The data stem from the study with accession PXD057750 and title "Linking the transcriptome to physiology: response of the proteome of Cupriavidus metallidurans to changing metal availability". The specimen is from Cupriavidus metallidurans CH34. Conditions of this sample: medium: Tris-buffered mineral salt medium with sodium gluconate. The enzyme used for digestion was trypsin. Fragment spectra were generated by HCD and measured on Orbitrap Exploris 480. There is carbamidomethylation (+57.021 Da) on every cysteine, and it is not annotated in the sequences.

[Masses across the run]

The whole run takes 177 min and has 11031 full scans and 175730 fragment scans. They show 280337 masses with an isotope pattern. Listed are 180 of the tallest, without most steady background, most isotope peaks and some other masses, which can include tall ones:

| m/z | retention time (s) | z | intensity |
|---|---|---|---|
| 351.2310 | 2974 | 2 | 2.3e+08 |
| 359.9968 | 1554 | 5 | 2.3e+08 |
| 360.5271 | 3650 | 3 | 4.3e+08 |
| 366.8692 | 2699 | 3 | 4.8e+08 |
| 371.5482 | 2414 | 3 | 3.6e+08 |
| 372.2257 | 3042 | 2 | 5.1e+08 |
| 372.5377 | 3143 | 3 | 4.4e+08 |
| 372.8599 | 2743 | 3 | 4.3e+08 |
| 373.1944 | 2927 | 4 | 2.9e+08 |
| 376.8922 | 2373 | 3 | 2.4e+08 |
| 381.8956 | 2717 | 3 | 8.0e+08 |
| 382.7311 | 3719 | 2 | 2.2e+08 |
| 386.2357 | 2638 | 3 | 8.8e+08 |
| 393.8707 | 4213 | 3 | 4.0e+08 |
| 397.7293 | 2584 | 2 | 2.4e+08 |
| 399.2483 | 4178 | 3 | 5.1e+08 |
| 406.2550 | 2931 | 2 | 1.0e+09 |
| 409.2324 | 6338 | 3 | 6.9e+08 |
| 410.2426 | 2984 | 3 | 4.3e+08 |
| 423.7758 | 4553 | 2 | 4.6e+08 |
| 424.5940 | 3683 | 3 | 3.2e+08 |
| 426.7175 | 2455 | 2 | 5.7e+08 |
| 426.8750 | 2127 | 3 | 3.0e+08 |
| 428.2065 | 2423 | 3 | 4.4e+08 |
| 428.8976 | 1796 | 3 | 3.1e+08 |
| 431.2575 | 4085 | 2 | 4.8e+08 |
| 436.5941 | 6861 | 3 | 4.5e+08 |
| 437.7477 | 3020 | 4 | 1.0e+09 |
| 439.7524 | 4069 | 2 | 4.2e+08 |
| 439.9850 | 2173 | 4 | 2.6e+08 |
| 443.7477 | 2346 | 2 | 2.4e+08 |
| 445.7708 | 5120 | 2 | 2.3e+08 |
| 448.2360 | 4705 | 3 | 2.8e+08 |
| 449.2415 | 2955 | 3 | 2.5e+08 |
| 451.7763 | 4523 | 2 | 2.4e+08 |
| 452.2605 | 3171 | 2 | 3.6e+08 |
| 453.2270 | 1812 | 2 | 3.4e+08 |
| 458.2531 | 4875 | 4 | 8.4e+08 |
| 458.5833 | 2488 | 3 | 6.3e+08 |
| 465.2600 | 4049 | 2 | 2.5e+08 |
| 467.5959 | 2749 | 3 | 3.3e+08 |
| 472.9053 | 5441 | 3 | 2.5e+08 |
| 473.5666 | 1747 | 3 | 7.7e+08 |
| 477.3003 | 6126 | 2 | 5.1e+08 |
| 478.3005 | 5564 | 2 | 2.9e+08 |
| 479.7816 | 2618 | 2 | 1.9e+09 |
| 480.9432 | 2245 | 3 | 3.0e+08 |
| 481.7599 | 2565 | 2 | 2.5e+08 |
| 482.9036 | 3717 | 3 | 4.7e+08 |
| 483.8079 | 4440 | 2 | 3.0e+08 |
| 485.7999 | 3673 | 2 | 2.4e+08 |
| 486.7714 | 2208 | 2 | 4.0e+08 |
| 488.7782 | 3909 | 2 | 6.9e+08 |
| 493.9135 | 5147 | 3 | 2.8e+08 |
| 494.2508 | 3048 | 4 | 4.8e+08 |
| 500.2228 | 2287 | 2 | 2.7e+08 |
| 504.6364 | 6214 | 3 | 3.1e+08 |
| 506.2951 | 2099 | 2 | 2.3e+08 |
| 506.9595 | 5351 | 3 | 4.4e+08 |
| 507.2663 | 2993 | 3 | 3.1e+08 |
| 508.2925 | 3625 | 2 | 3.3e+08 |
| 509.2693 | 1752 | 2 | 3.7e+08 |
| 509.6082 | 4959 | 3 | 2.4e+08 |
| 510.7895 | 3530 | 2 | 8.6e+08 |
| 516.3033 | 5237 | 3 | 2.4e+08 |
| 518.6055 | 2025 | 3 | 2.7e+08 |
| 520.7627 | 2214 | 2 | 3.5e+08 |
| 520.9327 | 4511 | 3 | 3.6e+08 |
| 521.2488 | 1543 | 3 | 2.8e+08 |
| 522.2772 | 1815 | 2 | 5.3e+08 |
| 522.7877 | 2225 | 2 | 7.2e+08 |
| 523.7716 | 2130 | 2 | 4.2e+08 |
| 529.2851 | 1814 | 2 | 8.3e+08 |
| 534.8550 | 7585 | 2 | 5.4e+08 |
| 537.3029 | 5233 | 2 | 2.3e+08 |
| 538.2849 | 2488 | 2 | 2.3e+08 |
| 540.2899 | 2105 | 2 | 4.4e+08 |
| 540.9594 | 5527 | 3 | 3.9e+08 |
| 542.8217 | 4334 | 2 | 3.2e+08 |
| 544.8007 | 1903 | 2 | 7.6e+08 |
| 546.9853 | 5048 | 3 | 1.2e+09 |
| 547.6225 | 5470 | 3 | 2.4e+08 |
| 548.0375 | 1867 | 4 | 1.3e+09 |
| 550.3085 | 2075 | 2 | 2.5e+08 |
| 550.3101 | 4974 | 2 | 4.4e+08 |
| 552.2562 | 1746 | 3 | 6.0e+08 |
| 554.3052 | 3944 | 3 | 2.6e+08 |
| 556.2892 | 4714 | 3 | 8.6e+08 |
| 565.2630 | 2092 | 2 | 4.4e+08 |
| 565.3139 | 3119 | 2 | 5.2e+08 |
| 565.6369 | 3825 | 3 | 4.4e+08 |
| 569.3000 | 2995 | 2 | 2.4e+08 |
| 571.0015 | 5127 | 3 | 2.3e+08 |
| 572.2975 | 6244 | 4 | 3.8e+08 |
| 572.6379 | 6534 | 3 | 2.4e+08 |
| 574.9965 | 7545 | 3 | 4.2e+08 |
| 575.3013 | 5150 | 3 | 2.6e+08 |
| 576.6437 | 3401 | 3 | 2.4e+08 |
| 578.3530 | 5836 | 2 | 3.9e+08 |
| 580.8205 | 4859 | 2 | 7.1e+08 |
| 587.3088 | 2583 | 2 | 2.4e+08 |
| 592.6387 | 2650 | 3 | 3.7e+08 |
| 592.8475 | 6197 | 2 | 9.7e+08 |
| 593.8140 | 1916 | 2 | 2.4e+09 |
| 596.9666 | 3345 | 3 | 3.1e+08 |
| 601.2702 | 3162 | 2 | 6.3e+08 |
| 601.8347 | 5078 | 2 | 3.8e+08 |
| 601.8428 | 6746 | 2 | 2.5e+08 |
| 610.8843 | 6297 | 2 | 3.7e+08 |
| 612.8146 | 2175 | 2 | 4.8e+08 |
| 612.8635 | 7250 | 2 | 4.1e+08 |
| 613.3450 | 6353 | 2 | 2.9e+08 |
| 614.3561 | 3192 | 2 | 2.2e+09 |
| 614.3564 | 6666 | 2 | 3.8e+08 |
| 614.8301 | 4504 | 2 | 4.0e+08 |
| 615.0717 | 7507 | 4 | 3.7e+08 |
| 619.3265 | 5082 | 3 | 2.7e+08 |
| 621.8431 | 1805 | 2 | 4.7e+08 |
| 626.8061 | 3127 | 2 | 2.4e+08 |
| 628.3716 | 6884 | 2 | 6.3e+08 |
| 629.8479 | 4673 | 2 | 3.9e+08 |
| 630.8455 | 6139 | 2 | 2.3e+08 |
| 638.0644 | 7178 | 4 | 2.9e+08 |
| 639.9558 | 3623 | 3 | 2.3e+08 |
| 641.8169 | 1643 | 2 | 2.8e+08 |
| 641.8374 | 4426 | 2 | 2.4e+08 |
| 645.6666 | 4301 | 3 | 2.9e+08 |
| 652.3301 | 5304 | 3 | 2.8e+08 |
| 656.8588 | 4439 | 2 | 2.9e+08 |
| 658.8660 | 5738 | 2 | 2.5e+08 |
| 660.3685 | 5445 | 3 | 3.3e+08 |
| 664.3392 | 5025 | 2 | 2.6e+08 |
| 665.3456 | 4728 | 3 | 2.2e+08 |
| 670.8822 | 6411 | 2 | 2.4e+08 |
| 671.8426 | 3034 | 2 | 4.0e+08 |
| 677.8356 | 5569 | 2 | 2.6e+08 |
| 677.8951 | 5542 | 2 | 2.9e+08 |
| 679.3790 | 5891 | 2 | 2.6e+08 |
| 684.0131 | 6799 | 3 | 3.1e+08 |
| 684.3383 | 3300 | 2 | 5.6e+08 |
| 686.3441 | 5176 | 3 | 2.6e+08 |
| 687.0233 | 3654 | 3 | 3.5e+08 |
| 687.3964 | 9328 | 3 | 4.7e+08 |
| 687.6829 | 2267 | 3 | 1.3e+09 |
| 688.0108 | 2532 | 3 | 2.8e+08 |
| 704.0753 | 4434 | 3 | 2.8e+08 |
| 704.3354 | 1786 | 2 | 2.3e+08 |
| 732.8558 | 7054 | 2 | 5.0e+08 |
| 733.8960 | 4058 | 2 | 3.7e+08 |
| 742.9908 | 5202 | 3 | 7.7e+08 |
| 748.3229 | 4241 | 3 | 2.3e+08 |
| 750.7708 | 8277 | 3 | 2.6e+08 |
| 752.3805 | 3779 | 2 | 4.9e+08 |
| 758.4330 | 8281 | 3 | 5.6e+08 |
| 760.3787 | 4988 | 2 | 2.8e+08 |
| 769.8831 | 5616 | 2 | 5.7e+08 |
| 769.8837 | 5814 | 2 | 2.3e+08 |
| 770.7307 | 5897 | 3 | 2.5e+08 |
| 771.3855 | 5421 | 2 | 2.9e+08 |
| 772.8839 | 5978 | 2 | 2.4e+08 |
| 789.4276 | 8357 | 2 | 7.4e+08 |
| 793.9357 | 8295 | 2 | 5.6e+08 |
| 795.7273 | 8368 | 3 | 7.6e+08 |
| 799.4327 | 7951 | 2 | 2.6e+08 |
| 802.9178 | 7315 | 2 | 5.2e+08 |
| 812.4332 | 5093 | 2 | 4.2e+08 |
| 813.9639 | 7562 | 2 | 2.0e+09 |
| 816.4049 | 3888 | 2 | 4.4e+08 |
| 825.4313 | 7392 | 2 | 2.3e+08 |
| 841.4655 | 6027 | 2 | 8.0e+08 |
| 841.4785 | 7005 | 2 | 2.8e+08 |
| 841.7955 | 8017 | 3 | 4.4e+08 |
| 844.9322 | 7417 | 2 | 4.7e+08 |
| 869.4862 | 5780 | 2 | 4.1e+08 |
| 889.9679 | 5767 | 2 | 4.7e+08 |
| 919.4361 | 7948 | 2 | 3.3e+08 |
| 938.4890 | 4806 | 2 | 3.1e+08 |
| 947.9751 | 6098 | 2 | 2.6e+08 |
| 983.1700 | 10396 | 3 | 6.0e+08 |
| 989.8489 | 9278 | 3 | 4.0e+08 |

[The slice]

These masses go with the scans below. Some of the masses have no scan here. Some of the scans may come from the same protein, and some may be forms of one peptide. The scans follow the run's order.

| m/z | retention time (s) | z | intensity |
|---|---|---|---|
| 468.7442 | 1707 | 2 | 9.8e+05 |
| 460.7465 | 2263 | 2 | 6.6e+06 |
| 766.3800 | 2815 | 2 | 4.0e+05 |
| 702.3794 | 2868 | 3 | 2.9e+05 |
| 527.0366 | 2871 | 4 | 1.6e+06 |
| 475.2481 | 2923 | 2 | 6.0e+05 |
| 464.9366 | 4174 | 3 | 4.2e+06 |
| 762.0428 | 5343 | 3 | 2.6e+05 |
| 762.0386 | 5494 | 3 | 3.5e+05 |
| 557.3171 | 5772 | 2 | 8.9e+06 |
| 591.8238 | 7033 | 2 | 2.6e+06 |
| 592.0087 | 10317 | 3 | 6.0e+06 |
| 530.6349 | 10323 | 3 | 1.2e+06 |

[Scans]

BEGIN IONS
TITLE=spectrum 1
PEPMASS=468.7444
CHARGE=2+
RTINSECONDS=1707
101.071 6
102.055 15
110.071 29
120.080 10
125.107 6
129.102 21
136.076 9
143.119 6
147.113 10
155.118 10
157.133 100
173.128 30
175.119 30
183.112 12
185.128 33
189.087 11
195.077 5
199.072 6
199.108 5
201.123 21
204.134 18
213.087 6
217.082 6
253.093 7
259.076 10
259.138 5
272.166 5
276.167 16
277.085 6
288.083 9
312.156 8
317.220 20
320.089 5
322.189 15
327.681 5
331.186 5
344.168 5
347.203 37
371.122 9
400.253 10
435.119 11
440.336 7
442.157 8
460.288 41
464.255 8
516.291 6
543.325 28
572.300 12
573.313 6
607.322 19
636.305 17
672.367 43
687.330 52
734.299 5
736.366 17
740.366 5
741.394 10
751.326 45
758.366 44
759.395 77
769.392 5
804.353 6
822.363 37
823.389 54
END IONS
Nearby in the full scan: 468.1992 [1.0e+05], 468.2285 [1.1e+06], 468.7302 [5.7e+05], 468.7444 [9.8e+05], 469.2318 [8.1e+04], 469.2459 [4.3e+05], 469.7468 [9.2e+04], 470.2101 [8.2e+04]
Fragment ions: y1 +R at 175.119 | y2 +T at 276.167 | y3 +A at 347.203 | y4 +I at 460.288 | y5 +M[+15.9949] at 607.322 | y6 +E at 736.366 | y7 +S at 823.389 | b2 +LS at 201.123 | y2-NH3 at 259.138 | y5-CH4SO at 543.325 | y6-CH4SO at 672.367 | y7-CH4SO at 759.395 | b2-H2O at 183.112 | b3-H2O at 312.156 | a2 at 173.128 | Imm-E at 102.055
Sequence: LSEM[+15.9949]IATR, probability 99%
Protein: Nitroreductase family protein (FMN dependent) (Rmet_3717, Q1LGY7)

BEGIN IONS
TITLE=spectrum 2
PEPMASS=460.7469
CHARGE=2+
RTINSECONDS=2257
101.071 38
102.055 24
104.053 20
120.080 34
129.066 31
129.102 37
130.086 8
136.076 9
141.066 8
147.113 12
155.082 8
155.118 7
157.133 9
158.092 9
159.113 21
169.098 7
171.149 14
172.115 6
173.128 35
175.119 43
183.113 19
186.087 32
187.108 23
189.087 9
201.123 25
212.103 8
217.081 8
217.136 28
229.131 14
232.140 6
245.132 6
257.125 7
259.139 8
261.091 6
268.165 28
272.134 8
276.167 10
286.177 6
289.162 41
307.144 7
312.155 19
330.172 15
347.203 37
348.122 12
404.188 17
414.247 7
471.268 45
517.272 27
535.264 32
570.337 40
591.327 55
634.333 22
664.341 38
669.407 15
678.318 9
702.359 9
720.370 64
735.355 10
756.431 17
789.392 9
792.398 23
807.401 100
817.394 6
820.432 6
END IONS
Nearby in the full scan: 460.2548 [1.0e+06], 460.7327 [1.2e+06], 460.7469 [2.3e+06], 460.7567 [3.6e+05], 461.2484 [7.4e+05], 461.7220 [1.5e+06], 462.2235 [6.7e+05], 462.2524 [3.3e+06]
Compared with scan 1, this peptide measures about 16.00 Da lighter. The peaks in common include scan 1's b2, y1, y2 and y3. Moved by the same mass: scan 1's y5 to 591.327, y6 to 720.370, y7 to 807.401.
Fragment ions: y1 +R at 175.119 | y2 +T at 276.167 | y3 +A at 347.203 | y5 +MI at 591.327 | y6 +E at 720.370 | y7 +S at 807.401 | b2 +LS at 201.123 | y1-NH3 at 158.092 | y2-NH3 at 259.139 | y6-H2O at 702.359 | y7-H2O at 789.392 | b2-H2O at 183.113 | b3-H2O at 312.155 | a2 at 173.128 | int. IAT-H2O at 268.165 | int. IAT at 286.177 | int. SEM at 348.122 | Imm-E at 102.055 | Imm-M at 104.053
Sequence: LSEMIATR, probability 99%
Protein: Nitroreductase family protein (FMN dependent) (Rmet_3717, Q1LGY7)

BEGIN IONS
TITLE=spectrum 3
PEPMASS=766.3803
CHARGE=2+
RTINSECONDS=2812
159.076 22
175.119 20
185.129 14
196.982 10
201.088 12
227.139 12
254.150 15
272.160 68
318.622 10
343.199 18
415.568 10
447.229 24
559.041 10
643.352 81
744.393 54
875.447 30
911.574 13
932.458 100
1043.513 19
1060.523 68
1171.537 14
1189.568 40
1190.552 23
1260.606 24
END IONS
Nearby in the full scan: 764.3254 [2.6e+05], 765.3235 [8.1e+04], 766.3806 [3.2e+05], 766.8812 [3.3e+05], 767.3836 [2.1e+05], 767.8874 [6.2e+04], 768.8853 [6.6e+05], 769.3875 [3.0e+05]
Fragment ions: y1 +R at 175.119 | y4 +GNT at 447.229 | y6 +PV at 643.352 | y7 +T at 744.393 | y8 +M at 875.447 | y9 +G at 932.458 | y10 +Q at 1060.523 | y11 +E at 1189.568 | y12 +A at 1260.606 | b2 +SA at 159.076 | b3 +L at 272.160 | b4 +A at 343.199 | y10-NH3 at 1043.513 | y11-H2O at 1171.537 | b3-H2O at 254.150 | int. AL at 185.129 | int. AE at 201.088
Sequence: SALAEQGMTPVGNTR, probability 99%
Protein: Extra-cytoplasmic solute receptor (Bug) (bug, Q1LEW7)

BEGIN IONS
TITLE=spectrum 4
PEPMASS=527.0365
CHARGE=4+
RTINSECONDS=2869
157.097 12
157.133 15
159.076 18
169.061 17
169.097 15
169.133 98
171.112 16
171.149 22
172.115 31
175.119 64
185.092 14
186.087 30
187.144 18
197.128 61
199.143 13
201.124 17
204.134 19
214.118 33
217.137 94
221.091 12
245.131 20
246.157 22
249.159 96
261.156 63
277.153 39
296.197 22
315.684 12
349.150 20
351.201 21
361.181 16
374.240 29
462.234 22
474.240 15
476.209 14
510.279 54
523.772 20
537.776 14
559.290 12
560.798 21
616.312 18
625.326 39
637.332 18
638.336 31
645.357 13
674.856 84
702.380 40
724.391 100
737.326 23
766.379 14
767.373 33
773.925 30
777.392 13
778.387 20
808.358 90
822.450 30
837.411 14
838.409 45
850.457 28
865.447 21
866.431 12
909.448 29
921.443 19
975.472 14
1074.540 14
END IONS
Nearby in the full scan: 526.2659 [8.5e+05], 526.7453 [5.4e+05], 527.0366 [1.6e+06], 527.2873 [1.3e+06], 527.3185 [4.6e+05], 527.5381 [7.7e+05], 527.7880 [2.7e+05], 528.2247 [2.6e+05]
Fragment ions: y2 +GK at 204.134 | y3 +G at 261.156 | y4 +I at 374.240 | y10 at 850.457 | y12^2+ +NR at 560.798 | y13^2+ +E at 625.326 | y14^2+ +V at 674.856 | y15^2+ +V at 724.391 | y16^2+ +V at 773.925 | y17^2+ +P at 822.450 | b2 +LY at 277.153 | b4 +GQ at 462.234 | b5 +P at 559.290 | y13-H2O^2+ at 616.312 | a2 at 249.159 | precursor^3+ at 702.380 | int. GAG at 186.087 | int. PVV at 296.197 | int. YGQ at 349.150
Sequence: LYGQPVVVENRPGAGGHIGGK, probability 99%
Protein: Extra-cytoplasmic solute receptor (Bug) (bug, Q1LEW7)

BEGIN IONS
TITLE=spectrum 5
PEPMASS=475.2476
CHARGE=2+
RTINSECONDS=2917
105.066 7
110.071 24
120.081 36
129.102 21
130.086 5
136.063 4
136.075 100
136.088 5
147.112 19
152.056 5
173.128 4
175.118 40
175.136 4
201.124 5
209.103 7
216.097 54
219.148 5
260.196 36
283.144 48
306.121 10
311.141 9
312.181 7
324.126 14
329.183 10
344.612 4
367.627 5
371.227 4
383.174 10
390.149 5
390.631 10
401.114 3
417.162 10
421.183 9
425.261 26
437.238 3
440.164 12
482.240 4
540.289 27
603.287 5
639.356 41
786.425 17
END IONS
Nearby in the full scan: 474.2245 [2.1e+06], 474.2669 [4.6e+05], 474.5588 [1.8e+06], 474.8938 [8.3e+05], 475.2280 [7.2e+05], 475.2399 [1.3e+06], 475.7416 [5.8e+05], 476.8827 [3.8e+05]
Fragment ions: y1 +R at 175.118 | y2 +H at 312.181 | y3 +L at 425.261 | y4 +D at 540.289 | y5 +V at 639.356 | y6 +F at 786.425 | b2 +YF at 311.141 | a2 at 283.144 | Imm-H at 110.071 | Imm-F at 120.081 | Imm-Y at 136.075
Sequence: YFVDLHR, probability 99%
Protein: Nitroreductase family protein (FMN dependent) (Rmet_3717, Q1LGY7)

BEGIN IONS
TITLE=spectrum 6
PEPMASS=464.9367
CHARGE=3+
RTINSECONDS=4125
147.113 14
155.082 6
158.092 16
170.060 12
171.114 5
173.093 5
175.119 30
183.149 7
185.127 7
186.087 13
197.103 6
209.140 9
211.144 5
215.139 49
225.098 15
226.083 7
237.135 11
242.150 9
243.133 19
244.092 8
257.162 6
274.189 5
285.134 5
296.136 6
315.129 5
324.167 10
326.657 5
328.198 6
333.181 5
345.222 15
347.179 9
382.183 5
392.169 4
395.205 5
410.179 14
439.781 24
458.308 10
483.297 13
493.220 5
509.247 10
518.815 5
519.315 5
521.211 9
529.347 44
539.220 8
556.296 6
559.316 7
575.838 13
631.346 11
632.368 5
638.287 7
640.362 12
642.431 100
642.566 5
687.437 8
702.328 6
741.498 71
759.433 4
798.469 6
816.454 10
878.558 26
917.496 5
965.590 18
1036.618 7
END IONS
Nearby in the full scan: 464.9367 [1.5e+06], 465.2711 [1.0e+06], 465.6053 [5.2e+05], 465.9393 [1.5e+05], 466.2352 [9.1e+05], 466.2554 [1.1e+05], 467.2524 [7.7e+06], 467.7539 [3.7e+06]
Fragment ions: y1 +R at 175.119 | y2 +V at 274.189 | y3 +A at 345.222 | y4 +L at 458.308 | y5 +A at 529.347 | y6 +I at 642.431 | y7 +V at 741.498 | y8 +H at 878.558 | y8^2+ at 439.781 | y9 +S at 965.590 | y9^2+ at 483.297 | y10 +A at 1036.618 | y10^2+ at 518.815 | y11^2+ +N at 575.838 | y12^2+ +E at 640.362 | b2 +IE at 243.133 | b6^2+ at 326.657 | y1-NH3 at 158.092 | y2-NH3 at 257.162 | y3-NH3 at 328.198 | y12-H2O^2+ at 631.346 | b9-H2O at 917.496 | a2 at 215.139 | int. AV at 171.114 | int. IA at 185.127 | int. NA at 186.087 | int. SH-CO at 197.103 | int. HV-CO at 209.140 | int. SH at 225.098 | int. EN-H2O at 226.083 | int. HV at 237.135 | int. EN at 244.092 | int. ASH at 296.136 | int. ENA at 315.129 | int. SHV at 324.167 | int. ASHV at 395.205 | int. NASH at 410.179 | y10^2+ iso1 at 519.315
Sequence: IENASHVIALAVR, probability 99%
Protein: Nitroreductase family protein (FMN dependent) (Rmet_3717, Q1LGY7)

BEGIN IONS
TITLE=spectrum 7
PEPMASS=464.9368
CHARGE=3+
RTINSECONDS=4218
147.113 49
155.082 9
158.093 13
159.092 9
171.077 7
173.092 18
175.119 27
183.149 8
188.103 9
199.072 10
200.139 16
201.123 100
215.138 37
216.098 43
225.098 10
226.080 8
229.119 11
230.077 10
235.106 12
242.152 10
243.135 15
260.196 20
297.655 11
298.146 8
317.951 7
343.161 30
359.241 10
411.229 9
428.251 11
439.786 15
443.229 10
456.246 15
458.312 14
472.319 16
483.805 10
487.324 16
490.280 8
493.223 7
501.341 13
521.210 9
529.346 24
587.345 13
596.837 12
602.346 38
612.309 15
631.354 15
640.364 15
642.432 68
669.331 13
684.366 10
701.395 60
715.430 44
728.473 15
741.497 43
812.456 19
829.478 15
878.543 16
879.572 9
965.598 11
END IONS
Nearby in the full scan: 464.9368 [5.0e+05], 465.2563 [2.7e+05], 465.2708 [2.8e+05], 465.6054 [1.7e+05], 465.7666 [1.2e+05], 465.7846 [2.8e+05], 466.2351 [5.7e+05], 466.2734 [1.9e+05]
The same precursor as scan 6, but 2 min later. The peaks in common include that scan's y4, y5, y6, y7, y8, y8^2+, y9 and y12^2+.
Fragment ions: y1 +R at 175.119 | y4 +LAV at 458.312 | y5 +A at 529.346 | y6 +I at 642.432 | y7 +V at 741.497 | y8 +H at 878.543 | y8^2+ at 439.786 | y9 +S at 965.598 | y12^2+ +ENA at 640.364 | b2 +IE at 243.135 | y1-NH3 at 158.093 | y12-H2O^2+ at 631.354 | a2 at 215.138
Sequence: IENASHVIALAVR, probability 99%
Protein: Nitroreductase family protein (FMN dependent) (Rmet_3717, Q1LGY7)

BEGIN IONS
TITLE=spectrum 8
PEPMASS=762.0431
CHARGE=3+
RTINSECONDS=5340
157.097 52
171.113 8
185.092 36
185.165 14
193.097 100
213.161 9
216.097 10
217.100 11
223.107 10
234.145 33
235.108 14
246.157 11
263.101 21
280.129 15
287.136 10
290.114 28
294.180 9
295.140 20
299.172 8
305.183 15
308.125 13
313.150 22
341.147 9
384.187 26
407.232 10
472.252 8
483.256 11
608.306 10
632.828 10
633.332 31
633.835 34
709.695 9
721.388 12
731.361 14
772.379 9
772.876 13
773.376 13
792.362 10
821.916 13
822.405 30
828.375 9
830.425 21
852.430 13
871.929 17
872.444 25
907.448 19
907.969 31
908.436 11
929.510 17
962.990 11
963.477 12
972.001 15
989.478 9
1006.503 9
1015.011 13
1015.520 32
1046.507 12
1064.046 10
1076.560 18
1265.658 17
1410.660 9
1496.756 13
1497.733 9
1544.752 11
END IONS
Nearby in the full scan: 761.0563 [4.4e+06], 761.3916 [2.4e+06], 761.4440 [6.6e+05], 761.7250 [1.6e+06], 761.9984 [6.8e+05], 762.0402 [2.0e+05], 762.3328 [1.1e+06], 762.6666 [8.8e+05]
Fragment ions: y2 +AR at 246.157 | y4 +PE at 472.252 | y7 +AST at 731.361 | y8 +V at 830.425 | y9 +V at 929.510 | y10 +F at 1076.560 | y13 +PWH at 1496.756 | y17^2+ at 962.990 | y18^2+ +S at 1006.503 | b2 +SP at 185.092 | b4-H2O at 341.147 | b20-NH3^2+ at 1046.507 | a2 at 157.097 | int. SQP-H2O at 295.140 | int. SQP at 313.150
Sequence: SPSSVNSQPWHFVVASTPEAR with an M+1 precursor, probability 99%
Protein: Nitroreductase family protein (FMN dependent) (Rmet_3717, Q1LGY7)

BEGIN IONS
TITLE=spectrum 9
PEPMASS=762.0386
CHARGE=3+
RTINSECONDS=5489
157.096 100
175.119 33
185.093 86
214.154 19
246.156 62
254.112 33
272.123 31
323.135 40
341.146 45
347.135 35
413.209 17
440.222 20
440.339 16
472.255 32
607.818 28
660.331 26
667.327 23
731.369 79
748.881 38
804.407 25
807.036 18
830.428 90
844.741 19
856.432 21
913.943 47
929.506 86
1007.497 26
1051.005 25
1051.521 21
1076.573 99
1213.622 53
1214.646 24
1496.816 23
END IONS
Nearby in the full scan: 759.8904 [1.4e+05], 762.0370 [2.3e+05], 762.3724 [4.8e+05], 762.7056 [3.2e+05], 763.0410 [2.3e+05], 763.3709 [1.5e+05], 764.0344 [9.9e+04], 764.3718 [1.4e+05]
Fragment ions: y1 +R at 175.119 | y2 +A at 246.156 | y4 +PE at 472.255 | y6 +ST at 660.331 | y7 +A at 731.369 | y8 +V at 830.428 | y9 +V at 929.506 | y10 +F at 1076.573 | y11 +H at 1213.622 | y13^2+ +PW at 748.881 | y15^2+ +SQ at 856.432 | y16^2+ +N[+0.9840] at 913.943 | b2 +SP at 185.093 | b3 +S at 272.123 | y14-NH3^2+ at 804.407 | b3-H2O at 254.112 | b4-H2O at 341.146 | a2 at 157.096
Sequence: SPSSVN[+0.9840]SQPWHFVVASTPEAR, probability 90%
Protein: Nitroreductase family protein (FMN dependent) (Rmet_3717, Q1LGY7)

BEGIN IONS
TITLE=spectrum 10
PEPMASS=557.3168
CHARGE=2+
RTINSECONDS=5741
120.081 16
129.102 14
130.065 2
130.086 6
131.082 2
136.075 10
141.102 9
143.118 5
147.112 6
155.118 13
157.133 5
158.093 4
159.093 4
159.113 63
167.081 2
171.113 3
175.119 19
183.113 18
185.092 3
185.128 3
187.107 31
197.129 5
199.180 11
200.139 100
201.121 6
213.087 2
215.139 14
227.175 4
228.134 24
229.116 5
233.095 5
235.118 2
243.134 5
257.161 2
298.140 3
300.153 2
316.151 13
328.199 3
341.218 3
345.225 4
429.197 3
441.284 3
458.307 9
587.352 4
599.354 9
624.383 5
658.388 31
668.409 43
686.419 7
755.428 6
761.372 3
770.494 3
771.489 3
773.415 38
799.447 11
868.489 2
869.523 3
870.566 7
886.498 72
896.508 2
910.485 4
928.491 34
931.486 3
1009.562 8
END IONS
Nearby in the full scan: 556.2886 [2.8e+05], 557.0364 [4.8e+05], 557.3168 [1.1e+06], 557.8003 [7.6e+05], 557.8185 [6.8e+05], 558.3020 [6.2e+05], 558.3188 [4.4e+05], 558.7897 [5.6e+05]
Fragment ions: y1 +R at 175.119 | y3 +GL at 345.225 | y4 +L at 458.307 | y5 +E at 587.352 | y6 +A at 658.388 | y7 +D at 773.415 | y8 +L at 886.498 | b2 +NI at 228.134 | b3 +L at 341.218 | y1-NH3 at 158.093 | y3-NH3 at 328.199 | y4-NH3 at 441.284 | y8-H2O at 868.489 | a2 at 200.139 | int. LG-CO at 143.118 | int. LG at 171.113 | int. IL-CO at 199.180 | int. LD-CO at 201.121 | int. EL-CO at 215.139 | int. IL at 227.175 | int. LD at 229.116 | int. EL at 243.134 | int. LDA at 300.153 | int. LDAE at 429.197
Sequence: NILDAELGLR, probability 99%
Protein: Nitroreductase family protein (FMN dependent) (Rmet_3717, Q1LGY7)

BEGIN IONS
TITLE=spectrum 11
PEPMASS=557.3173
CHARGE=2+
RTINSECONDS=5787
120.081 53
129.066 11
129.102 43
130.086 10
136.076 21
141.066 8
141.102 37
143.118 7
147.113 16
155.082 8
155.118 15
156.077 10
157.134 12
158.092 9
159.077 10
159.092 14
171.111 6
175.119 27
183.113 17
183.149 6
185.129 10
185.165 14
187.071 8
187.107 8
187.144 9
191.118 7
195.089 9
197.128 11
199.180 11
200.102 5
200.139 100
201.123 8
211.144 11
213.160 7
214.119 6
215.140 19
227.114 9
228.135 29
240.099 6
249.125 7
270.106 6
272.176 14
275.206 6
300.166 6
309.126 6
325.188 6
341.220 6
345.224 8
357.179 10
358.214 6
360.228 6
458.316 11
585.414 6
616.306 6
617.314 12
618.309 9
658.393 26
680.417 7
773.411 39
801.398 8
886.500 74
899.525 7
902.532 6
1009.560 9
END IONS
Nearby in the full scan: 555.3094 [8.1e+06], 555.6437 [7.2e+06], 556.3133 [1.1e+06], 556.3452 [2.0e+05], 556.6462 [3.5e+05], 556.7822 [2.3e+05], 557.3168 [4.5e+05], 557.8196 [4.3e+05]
Same precursor as scan 10. Recurring here: that scan's b2, b3, y1, y3, y4, y6, y7 and y8.
Fragment ions: y1 +R at 175.119 | y3 +GL at 345.224 | y4 +L at 458.316 | y6 +AE at 658.393 | y7 +D at 773.411 | y8 +L at 886.500 | b2 +NI at 228.135 | b3 +L at 341.220 | y1-NH3 at 158.092 | a2 at 200.139
Sequence: NILDAELGLR, probability 99%
Protein: Nitroreductase family protein (FMN dependent) (Rmet_3717, Q1LGY7)

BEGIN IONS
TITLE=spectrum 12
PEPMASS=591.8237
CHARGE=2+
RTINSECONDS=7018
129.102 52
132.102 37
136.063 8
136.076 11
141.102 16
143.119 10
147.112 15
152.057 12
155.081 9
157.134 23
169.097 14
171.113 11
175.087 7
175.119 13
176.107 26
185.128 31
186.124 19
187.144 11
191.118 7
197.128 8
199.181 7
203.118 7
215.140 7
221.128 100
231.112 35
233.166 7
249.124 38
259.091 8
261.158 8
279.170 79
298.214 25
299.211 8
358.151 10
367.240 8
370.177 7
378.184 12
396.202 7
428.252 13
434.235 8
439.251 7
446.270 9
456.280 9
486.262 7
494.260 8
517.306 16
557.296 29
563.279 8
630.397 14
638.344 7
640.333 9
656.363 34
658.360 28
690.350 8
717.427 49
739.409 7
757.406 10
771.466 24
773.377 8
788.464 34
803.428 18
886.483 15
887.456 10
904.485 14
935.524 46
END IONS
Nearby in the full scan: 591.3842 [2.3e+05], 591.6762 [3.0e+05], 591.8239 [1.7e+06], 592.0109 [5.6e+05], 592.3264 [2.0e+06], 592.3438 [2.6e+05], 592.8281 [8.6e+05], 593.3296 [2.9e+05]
Fragment ions: y1 +L at 132.102 | y2 +F at 279.170 | b2 +LG at 171.113 | b3 +K at 299.211 | b4 +E at 428.252 | b5 +E at 557.296 | b6 +V at 656.363 | b7 +F at 803.428 | b8 +T at 904.485 | y2-H2O at 261.158 | b6-H2O at 638.344 | b8-H2O at 886.483 | b8-NH3 at 887.456 | a2 at 143.119
Sequence: LGKEEVFTFL, probability 99%
Protein: Nitroreductase family protein (FMN dependent) (Rmet_3717, Q1LGY7)
Probable co-eluting peptide: FTFASLATLGR/2 at m/z 592.33, with y1 at 175.119 | b2 at 249.124 | y4 at 446.270 | y6 at 630.397 | y7 at 717.427 | y8 at 788.464

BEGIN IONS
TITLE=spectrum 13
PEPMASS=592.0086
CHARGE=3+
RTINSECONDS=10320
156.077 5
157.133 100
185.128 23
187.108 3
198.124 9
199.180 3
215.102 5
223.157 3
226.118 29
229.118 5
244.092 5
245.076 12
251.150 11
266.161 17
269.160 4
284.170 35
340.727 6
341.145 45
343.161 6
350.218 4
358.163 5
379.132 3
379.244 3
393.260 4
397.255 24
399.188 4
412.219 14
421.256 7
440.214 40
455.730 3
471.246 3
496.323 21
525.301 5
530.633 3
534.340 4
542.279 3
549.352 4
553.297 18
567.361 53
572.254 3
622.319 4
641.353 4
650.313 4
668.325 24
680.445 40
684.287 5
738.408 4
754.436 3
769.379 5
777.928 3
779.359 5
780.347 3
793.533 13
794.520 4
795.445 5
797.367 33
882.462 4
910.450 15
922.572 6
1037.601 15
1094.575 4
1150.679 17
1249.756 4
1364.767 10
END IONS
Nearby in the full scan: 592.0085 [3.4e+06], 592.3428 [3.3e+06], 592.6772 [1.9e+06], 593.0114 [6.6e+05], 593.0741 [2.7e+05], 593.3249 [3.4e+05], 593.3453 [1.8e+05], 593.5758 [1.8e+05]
Fragment ions: y2 +HK at 284.170 | y3 +L at 397.255 | y4 +V at 496.323 | y5 +A at 567.361 | y6 +L at 680.445 | y6^2+ at 340.727 | y7 +L at 793.533 | y8 +E at 922.572 | y9 +D at 1037.601 | y10 +I at 1150.679 | y11 +V at 1249.756 | y12 +D at 1364.767 | y14^2+ +PQ at 795.445 | y14^3+ at 530.633 | b2 +AI at 185.128 | b10 at 1094.575 | y2-H2O at 266.161 | y3-H2O at 379.244 | y13-NH3^2+ at 738.408 | a2 at 157.133 | int. DV-CO at 187.108 | int. PQ-CO at 198.124 | int. DV at 215.102 | int. LH-CO at 223.157 | int. PQ at 226.118 | int. ID at 229.118 | int. QD at 244.092 | int. DE at 245.076 | int. LH at 251.150 | int. PQD at 341.145 | int. QDV at 343.161 | int. VLH at 350.218 | int. IDE at 358.163 | int. AVLH at 421.256 | int. PQDV at 440.214 | int. IDEL at 471.246 | int. PQDVI at 553.297 | int. PQDVID at 668.325
Sequence: AIPQDVIDELLAVLHK, probability 99%
Protein: Nitroreductase family protein (FMN dependent) (Rmet_3717, Q1LGY7)

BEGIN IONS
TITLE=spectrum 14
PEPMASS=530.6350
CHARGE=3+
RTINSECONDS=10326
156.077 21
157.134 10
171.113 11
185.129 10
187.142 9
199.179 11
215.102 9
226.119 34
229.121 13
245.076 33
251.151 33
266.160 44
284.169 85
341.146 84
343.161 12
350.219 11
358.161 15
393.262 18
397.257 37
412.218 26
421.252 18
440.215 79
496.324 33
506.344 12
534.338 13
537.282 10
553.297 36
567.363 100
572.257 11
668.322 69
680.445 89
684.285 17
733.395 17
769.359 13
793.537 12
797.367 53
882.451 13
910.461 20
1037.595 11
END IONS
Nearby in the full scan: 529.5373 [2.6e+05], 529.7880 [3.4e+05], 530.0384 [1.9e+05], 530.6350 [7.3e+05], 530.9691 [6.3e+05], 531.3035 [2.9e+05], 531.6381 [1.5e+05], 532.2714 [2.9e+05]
Against scan 13, this peptide measures about 184.12 Da lighter. The peaks in common include scan 13's y2, y3, y4, y5, y6, y7 and y9. Shifted by that mass: scan 13's b10 to 910.461 (b8 here).
Fragment ions: y2 +HK at 284.169 | y3 +L at 397.257 | y4 +V at 496.324 | y5 +A at 567.363 | y6 +L at 680.445 | y7 +L at 793.537 | y9 +DE at 1037.595 | b2 +PQ at 226.119 | b3 +D at 341.146 | b4 +V at 440.215 | b5 +I at 553.297 | b6 +D at 668.322 | b7 +E at 797.367 | b8 +L at 910.461 | y2-H2O at 266.160 | a4 at 412.218 | a8 at 882.451 | int. LA-CO at 157.134 | int. AV at 171.113 | int. LA at 185.129 | int. DV at 215.102 | int. ID at 229.121 | int. DE at 245.076 | int. LH at 251.151 | int. QDV at 343.161 | int. VLH at 350.219 | int. IDE at 358.161 | int. AVLH at 421.252
Sequence: PQDVIDELLAVLHK, probability 99%
Protein: Nitroreductase family protein (FMN dependent) (Rmet_3717, Q1LGY7)

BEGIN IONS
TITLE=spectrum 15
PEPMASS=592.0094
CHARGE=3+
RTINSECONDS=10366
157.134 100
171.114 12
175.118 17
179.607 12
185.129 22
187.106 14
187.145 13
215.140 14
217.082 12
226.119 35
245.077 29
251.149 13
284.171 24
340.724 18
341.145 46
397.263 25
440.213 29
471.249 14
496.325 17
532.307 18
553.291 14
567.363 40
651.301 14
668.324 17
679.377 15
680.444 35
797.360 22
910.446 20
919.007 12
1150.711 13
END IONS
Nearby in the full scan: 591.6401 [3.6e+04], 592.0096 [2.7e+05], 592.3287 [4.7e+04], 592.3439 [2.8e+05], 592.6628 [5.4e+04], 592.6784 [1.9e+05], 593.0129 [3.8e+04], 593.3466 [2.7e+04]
Same precursor as scan 13. Shared peaks include scan 13's b2, y2, y3, y4, y5, y6 and y6^2+.
Fragment ions: y2 +HK at 284.171 | y3 +L at 397.263 | y4 +V at 496.325 | y5 +A at 567.363 | y6 +L at 680.444 | y6^2+ at 340.724 | b2 +AI at 185.129 | a2 at 157.134 | int. AV at 171.114 | int. DE-CO at 217.082 | int. PQ at 226.119 | int. DE at 245.077 | int. LH at 251.149 | int. PQD at 341.145 | int. PQDV at 440.213 | int. IDEL at 471.249 | int. PQDVID at 668.324
Sequence: AIPQDVIDELLAVLHK, probability 90%
Protein: Nitroreductase family protein (FMN dependent) (Rmet_3717, Q1LGY7)

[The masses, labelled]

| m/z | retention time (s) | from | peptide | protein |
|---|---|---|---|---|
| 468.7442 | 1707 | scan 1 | LSEM[+15.9949]IATR | Nitroreductase family protein (FMN dependent) (Q1LGY7) |
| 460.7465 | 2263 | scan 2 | LSEMIATR | Nitroreductase family protein (FMN dependent) (Q1LGY7) |
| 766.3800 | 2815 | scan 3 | SALAEQGMTPVGNTR | bug |
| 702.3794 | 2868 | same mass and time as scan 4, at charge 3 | LYGQPVVVENRPGAGGHIGGK | bug |
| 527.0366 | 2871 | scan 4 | LYGQPVVVENRPGAGGHIGGK | bug |
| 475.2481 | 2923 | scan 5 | YFVDLHR | Nitroreductase family protein (FMN dependent) (Q1LGY7) |
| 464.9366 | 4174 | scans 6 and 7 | IENASHVIALAVR | Nitroreductase family protein (FMN dependent) (Q1LGY7) |
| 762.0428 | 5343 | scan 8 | SPSSVNSQPWHFVVASTPEAR with an M+1 precursor | Nitroreductase family protein (FMN dependent) (Q1LGY7) |
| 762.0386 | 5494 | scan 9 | SPSSVN[+0.9840]SQPWHFVVASTPEAR | Nitroreductase family protein (FMN dependent) (Q1LGY7) |
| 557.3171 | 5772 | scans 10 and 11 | NILDAELGLR | Nitroreductase family protein (FMN dependent) (Q1LGY7) |
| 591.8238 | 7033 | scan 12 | LGKEEVFTFL | Nitroreductase family protein (FMN dependent) (Q1LGY7) |
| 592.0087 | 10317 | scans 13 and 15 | AIPQDVIDELLAVLHK | Nitroreductase family protein (FMN dependent) (Q1LGY7) |
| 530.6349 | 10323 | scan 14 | PQDVIDELLAVLHK | Nitroreductase family protein (FMN dependent) (Q1LGY7) |

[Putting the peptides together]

- Scans 1, 2, 5, 6, 7, 8, 9, 10, 11, 12, 13, 14 and 15: 8 peptides of Nitroreductase family protein (FMN dependent) (Rmet_3717, Q1LGY7). These scans cover residues 6-13, 24-60, 78-90, 126-132, 173-182 and 211-220 of its 220 residues.
- Scans 3 and 4: 2 peptides of Extra-cytoplasmic solute receptor (Bug) (bug, Q1LEW7). These scans cover residues 58-78 and 283-297 of its 323 residues.